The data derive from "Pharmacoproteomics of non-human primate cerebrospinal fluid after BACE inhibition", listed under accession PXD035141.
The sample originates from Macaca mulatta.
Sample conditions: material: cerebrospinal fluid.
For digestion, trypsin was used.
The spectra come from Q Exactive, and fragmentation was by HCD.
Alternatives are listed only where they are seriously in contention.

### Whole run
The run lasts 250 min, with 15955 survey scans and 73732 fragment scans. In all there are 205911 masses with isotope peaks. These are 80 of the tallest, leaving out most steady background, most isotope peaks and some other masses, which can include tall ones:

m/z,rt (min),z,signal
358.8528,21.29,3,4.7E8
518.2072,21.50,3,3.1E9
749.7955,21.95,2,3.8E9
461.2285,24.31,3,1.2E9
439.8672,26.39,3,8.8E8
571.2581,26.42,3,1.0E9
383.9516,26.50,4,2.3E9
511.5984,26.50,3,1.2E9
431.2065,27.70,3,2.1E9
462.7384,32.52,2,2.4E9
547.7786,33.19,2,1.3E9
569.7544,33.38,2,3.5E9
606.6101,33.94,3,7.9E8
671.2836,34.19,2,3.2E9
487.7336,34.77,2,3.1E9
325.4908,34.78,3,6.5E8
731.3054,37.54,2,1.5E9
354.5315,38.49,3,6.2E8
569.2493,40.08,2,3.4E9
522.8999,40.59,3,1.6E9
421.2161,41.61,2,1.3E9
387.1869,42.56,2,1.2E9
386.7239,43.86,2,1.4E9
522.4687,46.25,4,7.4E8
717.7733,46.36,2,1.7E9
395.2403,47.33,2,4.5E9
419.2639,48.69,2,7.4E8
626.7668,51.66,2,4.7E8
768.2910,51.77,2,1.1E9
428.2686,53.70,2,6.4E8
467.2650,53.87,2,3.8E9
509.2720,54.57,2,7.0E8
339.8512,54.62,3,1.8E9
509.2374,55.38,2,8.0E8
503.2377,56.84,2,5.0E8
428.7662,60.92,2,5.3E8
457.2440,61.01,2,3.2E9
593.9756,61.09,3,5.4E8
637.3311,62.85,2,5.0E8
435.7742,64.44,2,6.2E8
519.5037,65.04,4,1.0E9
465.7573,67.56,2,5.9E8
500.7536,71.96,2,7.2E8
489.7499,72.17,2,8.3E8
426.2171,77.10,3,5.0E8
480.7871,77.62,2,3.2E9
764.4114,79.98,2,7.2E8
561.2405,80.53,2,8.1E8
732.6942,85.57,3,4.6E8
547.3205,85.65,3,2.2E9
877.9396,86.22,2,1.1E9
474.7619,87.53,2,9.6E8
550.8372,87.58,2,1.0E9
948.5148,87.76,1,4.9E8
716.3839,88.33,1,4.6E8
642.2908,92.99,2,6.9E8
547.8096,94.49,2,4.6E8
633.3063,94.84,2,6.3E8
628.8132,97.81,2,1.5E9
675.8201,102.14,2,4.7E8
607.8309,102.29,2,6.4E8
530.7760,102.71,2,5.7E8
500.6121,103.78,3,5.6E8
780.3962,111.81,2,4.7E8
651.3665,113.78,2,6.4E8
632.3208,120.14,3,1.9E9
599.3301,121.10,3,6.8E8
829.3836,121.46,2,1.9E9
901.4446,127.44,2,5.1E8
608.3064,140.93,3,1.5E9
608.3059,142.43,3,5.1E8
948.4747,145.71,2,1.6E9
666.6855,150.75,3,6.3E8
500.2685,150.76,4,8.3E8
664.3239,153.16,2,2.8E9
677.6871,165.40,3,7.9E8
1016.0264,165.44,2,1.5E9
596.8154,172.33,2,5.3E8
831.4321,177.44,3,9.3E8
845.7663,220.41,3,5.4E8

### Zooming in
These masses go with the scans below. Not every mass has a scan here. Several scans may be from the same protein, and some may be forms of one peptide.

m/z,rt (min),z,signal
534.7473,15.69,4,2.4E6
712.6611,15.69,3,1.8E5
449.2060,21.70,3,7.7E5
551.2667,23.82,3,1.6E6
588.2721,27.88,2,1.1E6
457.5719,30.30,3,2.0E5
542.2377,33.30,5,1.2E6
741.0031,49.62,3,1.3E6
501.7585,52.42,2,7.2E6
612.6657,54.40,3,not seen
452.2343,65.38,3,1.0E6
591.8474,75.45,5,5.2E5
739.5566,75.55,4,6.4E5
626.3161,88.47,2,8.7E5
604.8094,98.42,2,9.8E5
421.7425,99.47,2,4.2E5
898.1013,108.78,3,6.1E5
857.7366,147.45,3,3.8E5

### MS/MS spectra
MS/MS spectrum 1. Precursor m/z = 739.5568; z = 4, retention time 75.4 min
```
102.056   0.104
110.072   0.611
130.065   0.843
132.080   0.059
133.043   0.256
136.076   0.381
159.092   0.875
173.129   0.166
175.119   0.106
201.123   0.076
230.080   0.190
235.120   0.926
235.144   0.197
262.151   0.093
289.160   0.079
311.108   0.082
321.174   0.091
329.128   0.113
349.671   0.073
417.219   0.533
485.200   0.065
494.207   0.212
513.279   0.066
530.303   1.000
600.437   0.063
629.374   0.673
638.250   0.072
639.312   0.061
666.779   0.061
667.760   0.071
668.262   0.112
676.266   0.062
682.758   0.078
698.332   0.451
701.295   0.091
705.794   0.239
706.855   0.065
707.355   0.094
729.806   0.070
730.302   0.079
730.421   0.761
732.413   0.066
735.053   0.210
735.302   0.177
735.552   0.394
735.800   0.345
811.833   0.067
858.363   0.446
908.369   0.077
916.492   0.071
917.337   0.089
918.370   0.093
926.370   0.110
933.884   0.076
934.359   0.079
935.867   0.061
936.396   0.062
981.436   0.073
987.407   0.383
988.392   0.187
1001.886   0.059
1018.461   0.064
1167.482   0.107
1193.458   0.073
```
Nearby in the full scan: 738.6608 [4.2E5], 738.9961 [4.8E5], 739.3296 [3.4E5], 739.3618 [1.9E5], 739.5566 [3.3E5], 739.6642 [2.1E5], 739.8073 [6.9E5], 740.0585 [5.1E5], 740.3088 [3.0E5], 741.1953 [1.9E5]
Labelled peaks:
175.119	y(1)
262.151	y(2)
698.332	y(7)
349.671	y(7)^2+
858.363	y(8)
987.407	y(9)
494.207	y(9)^2+
668.262	y(18)^3+
235.120	b(2)
811.833	b(15)^2+
485.200	y(9)-18^2+
926.370	b(17)-18^2+
735.053	p-18^4+
735.302	p-17^4+
102.056	imm E
110.072	imm H
133.043	imm C(cam)
159.092	imm W
735.552	p-17^4+ isotope
735.800	p-17^4+ 2nd isotope
Ranking:
* HPGPGFSWSHGSWSDC[+57.0215]SVEC[+57.0215]GGGHQSR: very likely
Protein: Papilin (PAPLN, F6WT57)

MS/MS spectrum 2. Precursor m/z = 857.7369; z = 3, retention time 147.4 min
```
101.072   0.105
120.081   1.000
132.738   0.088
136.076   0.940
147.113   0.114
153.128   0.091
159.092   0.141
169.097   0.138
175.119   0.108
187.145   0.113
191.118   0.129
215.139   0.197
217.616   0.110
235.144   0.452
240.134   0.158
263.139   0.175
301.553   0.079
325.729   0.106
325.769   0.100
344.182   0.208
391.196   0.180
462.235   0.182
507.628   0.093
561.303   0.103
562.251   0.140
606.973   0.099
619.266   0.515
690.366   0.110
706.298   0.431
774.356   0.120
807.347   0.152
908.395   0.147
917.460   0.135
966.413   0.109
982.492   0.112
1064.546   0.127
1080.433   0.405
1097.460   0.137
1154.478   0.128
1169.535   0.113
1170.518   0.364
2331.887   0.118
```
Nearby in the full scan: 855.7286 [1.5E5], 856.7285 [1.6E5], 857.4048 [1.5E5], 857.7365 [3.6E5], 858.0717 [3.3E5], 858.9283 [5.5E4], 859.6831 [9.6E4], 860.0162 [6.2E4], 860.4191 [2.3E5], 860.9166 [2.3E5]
Labelled peaks:
147.113	y(1)
562.251	y(6)
619.266	y(7)
706.298	y(8)
807.347	y(9)
908.395	y(10)
1080.433	y(12)
263.139	b(2)
391.196	b(3)
462.235	b(4)
561.303	b(5)
774.356	y(17)-18^2+
235.144	a(2)
169.097	int PA
240.134	int PAA
101.072	imm Q
120.081	imm F
136.076	imm Y
Ranking:
* VYQAVTDDLPAAFVDGTTSGGDGDAK isolated at M+1: very likely
Protein: Repulsive guidance molecule BMP co-receptor b (RGMB, F7CBY1)

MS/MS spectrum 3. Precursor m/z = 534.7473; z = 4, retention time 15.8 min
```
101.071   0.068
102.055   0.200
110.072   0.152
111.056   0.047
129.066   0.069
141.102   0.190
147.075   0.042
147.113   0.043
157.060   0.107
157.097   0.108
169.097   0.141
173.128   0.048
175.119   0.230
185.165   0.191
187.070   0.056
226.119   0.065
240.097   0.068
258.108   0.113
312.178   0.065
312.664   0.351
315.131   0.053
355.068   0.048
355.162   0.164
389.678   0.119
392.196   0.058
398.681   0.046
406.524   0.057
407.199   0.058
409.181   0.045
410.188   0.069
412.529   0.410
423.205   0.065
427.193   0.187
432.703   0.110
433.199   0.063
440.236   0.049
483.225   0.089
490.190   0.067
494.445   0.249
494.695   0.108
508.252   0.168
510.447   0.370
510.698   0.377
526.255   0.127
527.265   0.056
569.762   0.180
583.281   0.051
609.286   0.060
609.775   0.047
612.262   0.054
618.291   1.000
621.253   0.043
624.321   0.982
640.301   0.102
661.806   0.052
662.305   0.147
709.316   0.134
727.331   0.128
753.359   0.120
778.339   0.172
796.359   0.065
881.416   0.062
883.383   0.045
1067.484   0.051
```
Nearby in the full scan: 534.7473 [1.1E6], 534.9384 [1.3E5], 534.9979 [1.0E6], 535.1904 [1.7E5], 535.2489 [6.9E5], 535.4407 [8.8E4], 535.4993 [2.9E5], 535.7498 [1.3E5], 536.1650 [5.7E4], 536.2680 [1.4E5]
Labelled peaks:
175.119	y(1)
312.178	y(2)
440.236	y(3)
527.265	y(4)
624.321	y(5)
312.664	y(5)^2+
753.359	y(6)
881.416	y(7)
1067.484	y(9)
569.762	y(10)^2+
618.291	y(11)^2+
412.529	y(11)^3+
661.806	y(12)^2+
427.193	b(4)
526.255	b(5)
583.281	b(6)
640.301	b(7)
727.331	b(8)
423.205	y(3)-17
432.703	y(7)-17^2+
609.286	y(11)-18^2+
609.775	y(11)-17^2+
409.181	b(4)-18
508.252	b(5)-18
709.316	b(8)-18
355.162	b(8)-18^2+
796.359	b(9)-18
398.681	b(9)-18^2+
883.383	b(10)-18
129.066	int AG
141.102	int PA-28
157.097	int VG
169.097	int PA
187.070	int GE
226.119	int PAG
240.097	int EQ-18
258.108	int EQ
315.131	int GEQ
612.262	int PAGEQE
101.071	imm Q
102.055	imm E
110.072	imm H
Ranking:
* STHTVGGSSSPAGEQEPSQHR: near certain
Protein: a variant or close relative of Papilin (PAPLN, F6WT57)

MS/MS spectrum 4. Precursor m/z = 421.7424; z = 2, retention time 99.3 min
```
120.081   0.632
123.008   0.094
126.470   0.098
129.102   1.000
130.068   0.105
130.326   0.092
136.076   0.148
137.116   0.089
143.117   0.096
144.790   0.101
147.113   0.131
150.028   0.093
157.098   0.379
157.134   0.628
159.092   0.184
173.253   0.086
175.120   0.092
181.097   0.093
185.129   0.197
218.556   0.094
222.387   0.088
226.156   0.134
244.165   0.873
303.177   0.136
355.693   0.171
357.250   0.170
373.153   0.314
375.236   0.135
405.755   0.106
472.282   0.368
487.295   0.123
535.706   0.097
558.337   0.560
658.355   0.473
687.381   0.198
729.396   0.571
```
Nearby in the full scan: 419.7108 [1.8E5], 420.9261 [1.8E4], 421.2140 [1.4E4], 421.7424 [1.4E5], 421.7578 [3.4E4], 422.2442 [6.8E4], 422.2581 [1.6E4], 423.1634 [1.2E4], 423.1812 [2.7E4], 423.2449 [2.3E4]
Labelled peaks:
147.113	y(1)
244.165	y(2)
357.250	y(3)
658.355	y(5)
729.396	y(6)
185.129	b(2)
129.102	y(1)-18
226.156	y(2)-18
157.134	a(2)
373.153	int AWD
159.092	imm W
Ranking:
* IAWDLPK: near certain
Protein: Polypeptide N-acetylgalactosaminyltransferase (GALNT10, F7BKN0)

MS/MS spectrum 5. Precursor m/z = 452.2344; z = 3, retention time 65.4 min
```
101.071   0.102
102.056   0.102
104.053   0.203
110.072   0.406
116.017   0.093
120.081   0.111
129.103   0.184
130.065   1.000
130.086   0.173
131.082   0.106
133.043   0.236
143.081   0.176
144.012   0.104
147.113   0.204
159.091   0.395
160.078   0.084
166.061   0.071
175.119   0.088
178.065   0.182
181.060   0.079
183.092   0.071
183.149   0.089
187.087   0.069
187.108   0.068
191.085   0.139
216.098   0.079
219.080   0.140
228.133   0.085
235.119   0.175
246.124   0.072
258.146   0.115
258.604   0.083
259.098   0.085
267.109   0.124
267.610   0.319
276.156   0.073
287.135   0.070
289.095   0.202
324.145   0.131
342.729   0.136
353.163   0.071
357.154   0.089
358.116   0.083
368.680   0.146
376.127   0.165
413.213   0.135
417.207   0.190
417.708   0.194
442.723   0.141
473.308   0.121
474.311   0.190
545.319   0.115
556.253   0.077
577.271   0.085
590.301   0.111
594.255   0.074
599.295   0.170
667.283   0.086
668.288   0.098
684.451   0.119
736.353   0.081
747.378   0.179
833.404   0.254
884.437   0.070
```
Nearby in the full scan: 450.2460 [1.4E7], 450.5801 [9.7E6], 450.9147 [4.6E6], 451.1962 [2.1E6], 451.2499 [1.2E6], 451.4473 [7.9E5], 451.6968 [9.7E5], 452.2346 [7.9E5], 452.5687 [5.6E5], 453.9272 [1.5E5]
Labelled peaks:
175.119	y(1)
545.319	y(4)
747.378	y(6)
884.437	y(7)
442.723	y(7)^2+
287.135	b(3)
590.301	b(6)-18
131.082	a(2)
101.071	imm Q
110.072	imm H
159.091	imm W
Ranking:
* ASQALHSDWLAR: very likely
Protein: N(4)-(Beta-N-acetylglucosaminyl)-L-asparaginase (AGA, H9EXP4)
Another precursor seems to contribute: C[+57.0215]QSWSSMTPHWHEK, 4+, precursor 450.94. Ions: y(1) 147.113, y(2) 276.156, b(2) 289.095, b(3) 376.127, y(3) 413.213, y(4) 599.295, y(5) 736.353, y(6) 833.404

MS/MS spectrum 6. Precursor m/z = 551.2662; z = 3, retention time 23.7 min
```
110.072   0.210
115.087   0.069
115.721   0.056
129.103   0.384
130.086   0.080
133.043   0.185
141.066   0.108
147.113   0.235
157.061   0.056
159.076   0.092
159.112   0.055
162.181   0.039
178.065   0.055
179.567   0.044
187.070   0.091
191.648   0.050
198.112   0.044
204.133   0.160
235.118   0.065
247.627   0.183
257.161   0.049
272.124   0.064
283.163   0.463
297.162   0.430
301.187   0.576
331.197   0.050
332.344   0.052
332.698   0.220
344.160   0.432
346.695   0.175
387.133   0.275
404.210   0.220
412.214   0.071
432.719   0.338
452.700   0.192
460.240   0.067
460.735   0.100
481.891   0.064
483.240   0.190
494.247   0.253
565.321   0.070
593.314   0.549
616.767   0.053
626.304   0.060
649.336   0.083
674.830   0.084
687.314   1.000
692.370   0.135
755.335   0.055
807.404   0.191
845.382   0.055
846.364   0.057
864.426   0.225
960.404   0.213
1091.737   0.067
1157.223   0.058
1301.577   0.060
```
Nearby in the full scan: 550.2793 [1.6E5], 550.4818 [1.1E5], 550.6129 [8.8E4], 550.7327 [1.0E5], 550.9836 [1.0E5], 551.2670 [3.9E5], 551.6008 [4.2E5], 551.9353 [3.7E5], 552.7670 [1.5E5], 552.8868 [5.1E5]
Labelled peaks:
147.113	y(1)
204.133	y(2)
301.187	y(3)
687.314	y(6)
344.160	y(6)^2+
845.382	y(8)
960.404	y(9)
494.247	b(4)
247.627	b(4)^2+
593.314	b(5)
297.162	b(5)^2+
692.370	b(6)
346.695	b(6)^2+
807.404	b(7)
404.210	b(7)^2+
864.426	b(8)
432.719	b(8)^2+
483.240	b(9)^2+
129.103	y(1)-18
130.086	y(1)-17
412.214	y(4)-18
565.321	a(5)
141.066	int GT-18
159.076	int GT
272.124	int VDG
387.133	int PC[+57.0215]E
110.072	imm H
133.043	imm C(cam)
Ranking:
* HREAVVDGTPC[+57.0215]EPGK: near certain
Protein: Papilin (PAPLN, F6WT57)

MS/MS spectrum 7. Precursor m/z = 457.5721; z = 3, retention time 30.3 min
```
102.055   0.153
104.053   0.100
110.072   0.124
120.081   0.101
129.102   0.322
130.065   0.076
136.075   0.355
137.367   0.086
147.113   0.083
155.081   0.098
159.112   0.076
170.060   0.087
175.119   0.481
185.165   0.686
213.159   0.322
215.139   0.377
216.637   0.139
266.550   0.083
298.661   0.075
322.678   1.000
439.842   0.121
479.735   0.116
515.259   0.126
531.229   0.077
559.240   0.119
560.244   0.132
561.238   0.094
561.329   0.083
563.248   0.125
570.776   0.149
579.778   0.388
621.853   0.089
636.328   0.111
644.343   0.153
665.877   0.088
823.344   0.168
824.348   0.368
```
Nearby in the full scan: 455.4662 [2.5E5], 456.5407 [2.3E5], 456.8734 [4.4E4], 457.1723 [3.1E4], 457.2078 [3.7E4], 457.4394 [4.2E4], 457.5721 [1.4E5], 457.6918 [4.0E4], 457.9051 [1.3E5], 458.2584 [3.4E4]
Labelled peaks:
175.119	y(1)
216.637	y(3)^2+
644.343	y(5)
322.678	y(5)^2+
479.735	y(9)^2+
515.259	y(10)^2+
579.778	y(11)^2+
213.159	b(2)
570.776	y(11)-18^2+
185.165	a(2)
102.055	imm E
Ranking:
* VLEAAGADPDTRR: near certain
Protein: Contactin-associated protein-like 3 (LOC711939, A0A5F8AJF9)

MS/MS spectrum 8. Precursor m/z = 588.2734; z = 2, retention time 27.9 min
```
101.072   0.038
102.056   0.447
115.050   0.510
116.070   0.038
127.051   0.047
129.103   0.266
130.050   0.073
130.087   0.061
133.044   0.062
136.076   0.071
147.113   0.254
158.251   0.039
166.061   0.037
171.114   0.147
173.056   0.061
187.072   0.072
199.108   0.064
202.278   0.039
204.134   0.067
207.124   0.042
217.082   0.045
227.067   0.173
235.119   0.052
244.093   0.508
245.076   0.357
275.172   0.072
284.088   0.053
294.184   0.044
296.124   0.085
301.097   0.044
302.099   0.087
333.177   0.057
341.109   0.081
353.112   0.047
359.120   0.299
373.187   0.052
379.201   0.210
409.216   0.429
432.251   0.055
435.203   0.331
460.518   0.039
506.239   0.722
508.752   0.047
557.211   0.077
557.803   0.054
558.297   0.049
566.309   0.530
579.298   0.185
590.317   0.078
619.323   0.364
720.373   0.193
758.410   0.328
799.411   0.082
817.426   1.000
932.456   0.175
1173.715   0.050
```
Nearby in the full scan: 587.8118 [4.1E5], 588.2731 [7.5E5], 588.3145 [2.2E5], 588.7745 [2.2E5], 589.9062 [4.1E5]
Labelled peaks:
147.113	y(1)
275.172	y(2)
435.203	y(3)
506.239	y(4)
619.323	y(5)
720.373	y(6)
817.426	y(7)
409.216	y(7)^2+
932.456	y(8)
115.050	b(2)
244.093	b(3)
359.120	b(4)
129.103	y(1)-18
130.087	y(1)-17
799.411	y(7)-18
341.109	b(4)-18
171.114	int PT-28
187.072	int GE
199.108	int PT
217.082	int ED-28
227.067	int ED-18
245.076	int ED
284.088	int GED-18
302.099	int GED
101.072	imm Q
102.056	imm E
133.044	imm C(cam)
Ranking:
* GGEDPTIAC[+57.0215]QK: near certain
Protein: N(4)-(Beta-N-acetylglucosaminyl)-L-asparaginase (AGA, H9EXP4)

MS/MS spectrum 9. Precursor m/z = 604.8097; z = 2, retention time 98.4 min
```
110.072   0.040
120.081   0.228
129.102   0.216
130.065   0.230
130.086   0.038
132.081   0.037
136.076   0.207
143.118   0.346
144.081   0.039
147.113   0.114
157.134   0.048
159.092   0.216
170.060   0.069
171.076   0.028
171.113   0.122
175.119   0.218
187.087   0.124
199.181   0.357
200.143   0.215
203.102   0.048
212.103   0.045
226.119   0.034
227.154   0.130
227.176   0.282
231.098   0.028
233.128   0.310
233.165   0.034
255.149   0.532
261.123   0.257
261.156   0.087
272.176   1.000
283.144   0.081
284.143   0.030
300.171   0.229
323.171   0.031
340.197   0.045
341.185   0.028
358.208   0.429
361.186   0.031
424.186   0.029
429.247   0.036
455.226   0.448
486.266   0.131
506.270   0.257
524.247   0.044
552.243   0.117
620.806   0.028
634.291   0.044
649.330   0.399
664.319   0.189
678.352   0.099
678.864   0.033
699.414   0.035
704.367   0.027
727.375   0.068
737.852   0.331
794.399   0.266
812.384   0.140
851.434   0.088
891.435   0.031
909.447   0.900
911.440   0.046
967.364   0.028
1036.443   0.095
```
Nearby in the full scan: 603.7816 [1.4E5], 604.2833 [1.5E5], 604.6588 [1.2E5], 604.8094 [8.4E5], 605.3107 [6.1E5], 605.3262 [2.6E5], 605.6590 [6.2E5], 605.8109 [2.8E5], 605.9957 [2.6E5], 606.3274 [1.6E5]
Labelled peaks:
147.113	y(1)
261.156	y(2)
358.208	y(3)
429.247	y(4)
486.266	y(5)
649.330	y(6)
909.447	y(8)
455.226	y(8)^2+
300.171	b(2)
129.102	y(1)-18
130.086	y(1)-17
340.197	y(3)-18
341.185	y(3)-17
272.176	a(2)
212.103	int PN
226.119	int GAP
233.128	int PY-28
261.123	int PY
424.186	int PYY
552.243	int PYYGA
136.076	imm Y
159.092	imm W
Ranking:
* WLPYYGAPNK: near certain
Protein: Papilin (PAPLN, F6WT57)

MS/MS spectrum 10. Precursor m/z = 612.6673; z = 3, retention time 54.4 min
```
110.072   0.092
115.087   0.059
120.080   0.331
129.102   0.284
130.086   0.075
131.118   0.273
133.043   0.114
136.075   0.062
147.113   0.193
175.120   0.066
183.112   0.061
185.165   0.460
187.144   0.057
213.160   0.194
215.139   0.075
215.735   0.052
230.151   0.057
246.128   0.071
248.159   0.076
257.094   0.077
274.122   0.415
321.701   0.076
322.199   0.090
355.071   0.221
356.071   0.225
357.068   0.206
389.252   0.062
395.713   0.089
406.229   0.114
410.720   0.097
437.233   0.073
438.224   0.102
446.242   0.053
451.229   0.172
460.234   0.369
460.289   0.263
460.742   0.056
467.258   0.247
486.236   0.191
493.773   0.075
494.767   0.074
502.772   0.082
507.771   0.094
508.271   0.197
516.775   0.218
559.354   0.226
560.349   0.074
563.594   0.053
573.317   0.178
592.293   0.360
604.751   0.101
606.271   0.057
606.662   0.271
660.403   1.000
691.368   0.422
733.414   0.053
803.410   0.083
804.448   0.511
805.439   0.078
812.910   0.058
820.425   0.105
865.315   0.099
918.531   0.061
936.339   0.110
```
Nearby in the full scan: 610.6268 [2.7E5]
Labelled peaks:
147.113	y(1)
248.159	y(2)
406.229	y(4)
592.293	y(6)
691.368	y(7)
804.448	y(8)
213.160	b(2)
460.234	b(8)^2+
516.775	b(9)^2+
573.317	b(10)^2+
129.102	y(1)-18
130.086	y(1)-17
230.151	y(2)-18
803.410	y(15)-18^2+
451.229	b(8)-18^2+
507.771	b(9)-18^2+
185.165	a(2)
606.662	p-18^3+
110.072	imm H
Ranking:
* VLEHTTHTLLVGESATK: near certain
Protein: N(4)-(Beta-N-acetylglucosaminyl)-L-asparaginase (AGA, H9EXP4)

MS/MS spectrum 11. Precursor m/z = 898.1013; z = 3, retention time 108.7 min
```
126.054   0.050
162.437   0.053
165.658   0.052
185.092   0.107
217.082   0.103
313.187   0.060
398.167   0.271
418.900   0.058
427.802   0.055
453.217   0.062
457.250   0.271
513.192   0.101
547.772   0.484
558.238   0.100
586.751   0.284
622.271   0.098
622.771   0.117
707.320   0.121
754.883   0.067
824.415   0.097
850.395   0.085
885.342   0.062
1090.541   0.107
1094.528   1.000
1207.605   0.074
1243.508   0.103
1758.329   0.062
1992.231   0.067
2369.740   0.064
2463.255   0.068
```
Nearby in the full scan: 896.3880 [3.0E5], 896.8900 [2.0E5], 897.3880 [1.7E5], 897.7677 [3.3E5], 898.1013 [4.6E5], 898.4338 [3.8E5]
Labelled peaks:
457.250	y(4)
1094.528	y(10)
547.772	y(10)^2+
1207.605	y(11)
398.167	b(4)
513.192	b(5)
185.092	a(2)
313.187	int AGAL
Ranking:
* DPGQDFGQAGAAGALGAIPSSHTQPANR isolated at M+1: toss-up
Protein: Papilin (PAPLN, F6WT57), if the peptide is right

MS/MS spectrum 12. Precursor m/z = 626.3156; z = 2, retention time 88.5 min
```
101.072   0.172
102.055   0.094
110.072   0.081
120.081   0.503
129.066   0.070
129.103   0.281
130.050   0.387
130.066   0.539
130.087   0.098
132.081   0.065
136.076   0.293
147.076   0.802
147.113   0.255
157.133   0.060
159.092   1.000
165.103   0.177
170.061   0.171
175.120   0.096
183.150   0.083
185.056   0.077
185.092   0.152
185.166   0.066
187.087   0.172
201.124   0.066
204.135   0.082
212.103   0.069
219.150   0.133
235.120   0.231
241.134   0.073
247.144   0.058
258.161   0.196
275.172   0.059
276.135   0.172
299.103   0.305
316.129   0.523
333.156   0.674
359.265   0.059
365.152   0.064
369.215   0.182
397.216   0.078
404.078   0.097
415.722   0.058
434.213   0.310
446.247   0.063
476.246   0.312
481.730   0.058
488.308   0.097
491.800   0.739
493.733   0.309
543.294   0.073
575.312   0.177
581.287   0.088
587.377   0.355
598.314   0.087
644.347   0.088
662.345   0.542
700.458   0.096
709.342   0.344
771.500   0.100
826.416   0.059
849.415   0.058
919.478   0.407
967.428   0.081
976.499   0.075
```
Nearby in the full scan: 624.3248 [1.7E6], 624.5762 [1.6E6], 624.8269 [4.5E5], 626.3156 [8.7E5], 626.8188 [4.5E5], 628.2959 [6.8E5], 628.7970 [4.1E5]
Labelled peaks:
147.076	y(1)
333.156	y(2)
543.294	y(4)
976.499	y(8)
276.135	b(2)
581.287	b(5)
709.342	b(6)
919.478	b(8)
129.066	y(1)-18
130.050	y(1)-17
316.129	y(2)-17
434.213	int QPHA
101.072	imm Q
110.072	imm H
120.081	imm F
159.092	imm W
Ranking:
* FQPHAQPIWQ: near certain
Protein: Papilin (PAPLN, F6WT57)

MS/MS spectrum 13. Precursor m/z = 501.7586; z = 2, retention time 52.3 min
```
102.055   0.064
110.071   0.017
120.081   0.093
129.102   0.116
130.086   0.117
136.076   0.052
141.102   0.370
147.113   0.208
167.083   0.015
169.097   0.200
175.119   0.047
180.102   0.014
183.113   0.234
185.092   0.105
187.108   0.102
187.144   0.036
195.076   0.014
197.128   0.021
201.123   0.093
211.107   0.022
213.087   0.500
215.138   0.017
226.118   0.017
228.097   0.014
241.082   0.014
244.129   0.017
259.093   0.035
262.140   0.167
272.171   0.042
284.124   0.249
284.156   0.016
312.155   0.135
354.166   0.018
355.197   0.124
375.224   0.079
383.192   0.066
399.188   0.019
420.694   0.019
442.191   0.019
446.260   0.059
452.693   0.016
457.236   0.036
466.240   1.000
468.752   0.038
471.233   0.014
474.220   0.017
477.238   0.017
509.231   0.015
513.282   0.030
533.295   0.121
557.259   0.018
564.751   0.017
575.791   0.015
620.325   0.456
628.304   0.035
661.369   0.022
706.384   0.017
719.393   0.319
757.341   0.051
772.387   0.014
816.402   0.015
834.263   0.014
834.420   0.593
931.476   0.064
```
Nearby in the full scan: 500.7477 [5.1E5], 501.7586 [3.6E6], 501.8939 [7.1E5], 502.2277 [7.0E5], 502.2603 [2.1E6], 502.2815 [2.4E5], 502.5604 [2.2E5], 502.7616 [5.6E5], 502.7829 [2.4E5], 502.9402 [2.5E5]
Labelled peaks:
147.113	y(1)
262.140	y(2)
375.224	y(3)
446.260	y(4)
533.295	y(5)
620.325	y(6)
719.393	y(7)
834.420	y(8)
931.476	y(9)
466.240	y(9)^2+
169.097	b(2)
284.124	b(3)
383.192	b(4)
557.259	b(6)
129.102	y(1)-18
130.086	y(1)-17
244.129	y(2)-18
816.402	y(8)-18
457.236	y(9)-18^2+
141.102	a(2)
355.197	a(4)
185.092	int PD-28
187.108	int VS
213.087	int PD
312.155	int PDV
399.188	int PDVS
Ranking:
* APDVSSALDK: near certain
Protein: Apolipoprotein C-I, basic form (APOC1B, H9FNA4)

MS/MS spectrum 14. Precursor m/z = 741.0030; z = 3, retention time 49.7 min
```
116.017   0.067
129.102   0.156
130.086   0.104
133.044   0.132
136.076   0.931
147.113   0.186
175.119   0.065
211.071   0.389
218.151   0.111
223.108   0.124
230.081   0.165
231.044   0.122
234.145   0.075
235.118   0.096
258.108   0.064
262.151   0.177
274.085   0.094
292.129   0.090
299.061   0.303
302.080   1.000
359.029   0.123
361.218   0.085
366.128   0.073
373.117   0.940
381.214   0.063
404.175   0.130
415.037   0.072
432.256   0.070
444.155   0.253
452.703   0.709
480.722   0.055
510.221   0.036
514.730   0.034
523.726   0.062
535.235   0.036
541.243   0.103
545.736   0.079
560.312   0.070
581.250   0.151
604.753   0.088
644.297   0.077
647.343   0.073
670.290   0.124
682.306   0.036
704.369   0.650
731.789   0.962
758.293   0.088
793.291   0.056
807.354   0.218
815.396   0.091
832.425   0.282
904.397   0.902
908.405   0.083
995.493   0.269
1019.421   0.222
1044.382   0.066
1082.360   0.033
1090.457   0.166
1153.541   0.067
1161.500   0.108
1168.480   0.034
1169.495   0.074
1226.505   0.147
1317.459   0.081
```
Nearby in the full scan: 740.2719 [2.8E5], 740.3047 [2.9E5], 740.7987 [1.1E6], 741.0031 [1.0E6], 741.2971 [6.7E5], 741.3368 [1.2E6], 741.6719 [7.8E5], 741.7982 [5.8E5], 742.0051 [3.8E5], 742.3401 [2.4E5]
Labelled peaks:
175.119	y(1)
262.151	y(2)
361.218	y(3)
432.256	y(4)
560.312	y(5)
647.343	y(6)
704.369	y(7)
832.425	y(8)
995.493	y(9)
1153.541	y(11)
644.297	b(6)
807.354	b(7)
908.405	b(8)
1226.505	b(11)
815.396	y(8)-17
604.753	b(11)-18^2+
133.044	imm C(cam)
136.076	imm Y
Ranking:
* VRDEGSYTC[+57.0215]SAYQGSQAVSR: near certain
Protein: Papilin (PAPLN, F6WT57)

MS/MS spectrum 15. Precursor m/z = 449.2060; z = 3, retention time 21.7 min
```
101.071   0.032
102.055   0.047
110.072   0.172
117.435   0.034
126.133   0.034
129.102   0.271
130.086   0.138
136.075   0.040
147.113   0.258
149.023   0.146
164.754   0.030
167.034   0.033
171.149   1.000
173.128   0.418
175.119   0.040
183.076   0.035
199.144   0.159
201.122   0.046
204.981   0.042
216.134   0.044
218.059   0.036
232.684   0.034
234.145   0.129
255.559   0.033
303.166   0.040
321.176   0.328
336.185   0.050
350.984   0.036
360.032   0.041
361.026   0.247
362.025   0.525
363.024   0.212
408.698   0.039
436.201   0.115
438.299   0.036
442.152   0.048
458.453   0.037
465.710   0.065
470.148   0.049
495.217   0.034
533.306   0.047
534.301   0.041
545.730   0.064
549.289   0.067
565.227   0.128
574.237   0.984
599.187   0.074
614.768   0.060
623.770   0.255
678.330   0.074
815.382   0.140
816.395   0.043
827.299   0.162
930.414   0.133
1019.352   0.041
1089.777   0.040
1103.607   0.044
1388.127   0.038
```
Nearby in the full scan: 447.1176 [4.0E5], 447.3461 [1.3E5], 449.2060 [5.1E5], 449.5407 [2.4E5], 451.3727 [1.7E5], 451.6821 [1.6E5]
Labelled peaks:
147.113	y(1)
234.145	y(2)
321.176	y(3)
436.201	y(4)
549.289	y(5)
678.330	y(6)
815.382	y(7)
930.414	y(8)
465.710	y(8)^2+
545.730	y(9)^2+
574.237	y(10)^2+
623.770	y(11)^2+
199.144	b(2)
129.102	y(1)-18
130.086	y(1)-17
216.134	y(2)-18
303.166	y(3)-18
565.227	y(10)-18^2+
614.768	y(11)-18^2+
171.149	a(2)
218.059	int GC[+57.0215]
470.148	int GC[+57.0215]DH
495.217	int DHEL
102.055	imm E
110.072	imm H
Ranking:
* VVGC[+57.0215]DHELDSSK: near certain
Protein: Papilin (PAPLN, F6WT57)

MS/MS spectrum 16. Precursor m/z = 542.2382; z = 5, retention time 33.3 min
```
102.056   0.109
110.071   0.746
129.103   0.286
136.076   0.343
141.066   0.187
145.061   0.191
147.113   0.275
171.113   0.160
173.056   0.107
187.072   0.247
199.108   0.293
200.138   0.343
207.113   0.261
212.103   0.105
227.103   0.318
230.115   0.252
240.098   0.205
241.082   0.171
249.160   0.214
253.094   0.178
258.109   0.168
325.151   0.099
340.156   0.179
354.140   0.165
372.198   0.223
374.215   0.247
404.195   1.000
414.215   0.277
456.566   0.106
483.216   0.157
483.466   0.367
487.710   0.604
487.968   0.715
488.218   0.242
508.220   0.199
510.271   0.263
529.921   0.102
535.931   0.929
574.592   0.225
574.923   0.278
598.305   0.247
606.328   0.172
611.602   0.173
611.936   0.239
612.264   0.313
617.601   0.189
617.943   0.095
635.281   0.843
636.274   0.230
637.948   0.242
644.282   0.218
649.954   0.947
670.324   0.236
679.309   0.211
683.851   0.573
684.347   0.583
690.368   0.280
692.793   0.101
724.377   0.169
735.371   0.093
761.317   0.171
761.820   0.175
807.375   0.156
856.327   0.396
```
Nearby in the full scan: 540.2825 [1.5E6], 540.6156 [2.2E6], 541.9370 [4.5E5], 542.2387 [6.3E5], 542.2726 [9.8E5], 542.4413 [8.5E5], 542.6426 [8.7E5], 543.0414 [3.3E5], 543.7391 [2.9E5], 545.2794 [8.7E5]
Labelled peaks:
374.215	y(4)
598.305	y(6)
735.371	y(7)
635.281	y(11)^2+
692.793	y(12)^2+
761.317	y(13)^2+
574.592	y(15)^3+
617.601	y(16)^3+
649.954	y(17)^3+
173.056	b(2)
145.061	a(2)
354.140	int THD
679.309	int PEVTHD
102.056	imm E
110.071	imm H
136.076	imm Y
574.923	y(15)^3+ isotope
761.820	y(13)^2+ isotope
Ranking:
* DGPTSSTNPEVTHDPC[+57.0215]NYHSHAGAR: very likely
Protein: Repulsive guidance molecule BMP co-receptor b (RGMB, F7CBY1)

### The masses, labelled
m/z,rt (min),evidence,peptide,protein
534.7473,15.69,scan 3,STHTVGGSSSPAGEQEPSQHR,a variant or close relative of PAPLN
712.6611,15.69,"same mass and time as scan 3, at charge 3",STHTVGGSSSPAGEQEPSQHR,a variant or close relative of PAPLN
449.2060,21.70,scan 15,VVGC[+57.0215]DHELDSSK,PAPLN
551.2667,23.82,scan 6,HREAVVDGTPC[+57.0215]EPGK,PAPLN
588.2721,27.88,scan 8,GGEDPTIAC[+57.0215]QK,AGA
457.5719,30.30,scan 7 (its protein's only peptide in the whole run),VLEAAGADPDTRR,Contactin-associated protein-like 3 (A0A5F8AJF9) (rests on one peptide)
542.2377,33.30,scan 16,DGPTSSTNPEVTHDPC[+57.0215]NYHSHAGAR,RGMB
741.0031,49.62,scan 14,VRDEGSYTC[+57.0215]SAYQGSQAVSR,PAPLN
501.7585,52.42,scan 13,APDVSSALDK,APOC1B
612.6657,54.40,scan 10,VLEHTTHTLLVGESATK,AGA
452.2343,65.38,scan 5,ASQALHSDWLAR,AGA
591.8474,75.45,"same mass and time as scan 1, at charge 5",HPGPGFSWSHGSWSDC[+57.0215]SVEC[+57.0215]GGGHQSR,PAPLN
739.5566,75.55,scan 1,HPGPGFSWSHGSWSDC[+57.0215]SVEC[+57.0215]GGGHQSR,PAPLN
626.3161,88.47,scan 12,FQPHAQPIWQ,PAPLN
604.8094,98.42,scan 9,WLPYYGAPNK,PAPLN
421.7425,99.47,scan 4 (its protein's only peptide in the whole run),IAWDLPK,GALNT10 (rests on one peptide)
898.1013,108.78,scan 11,DPGQDFGQAGAAGALGAIPSSHTQPANR isolated at M+1 (uncertain),"PAPLN, if the peptide is right"
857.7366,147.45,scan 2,VYQAVTDDLPAAFVDGTTSGGDGDAK isolated at M+1,RGMB

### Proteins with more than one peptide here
- Scans 1, 3, 6, 9, 12, 14 and 15: 7 peptides of Papilin (PAPLN, F6WT57) or of its close relatives. Scan 11 may belong here too.
- Scans 2 and 16: 2 peptides of Repulsive guidance molecule BMP co-receptor b (RGMB, F7CBY1). These scans cover residues 166-190 and 273-298 of its 479 residues.
- Scans 5, 8 and 10: 3 peptides of N(4)-(Beta-N-acetylglucosaminyl)-L-asparaginase (AGA, H9EXP4). These scans cover residues 118-134, 150-161 and 278-288 of its 346 residues.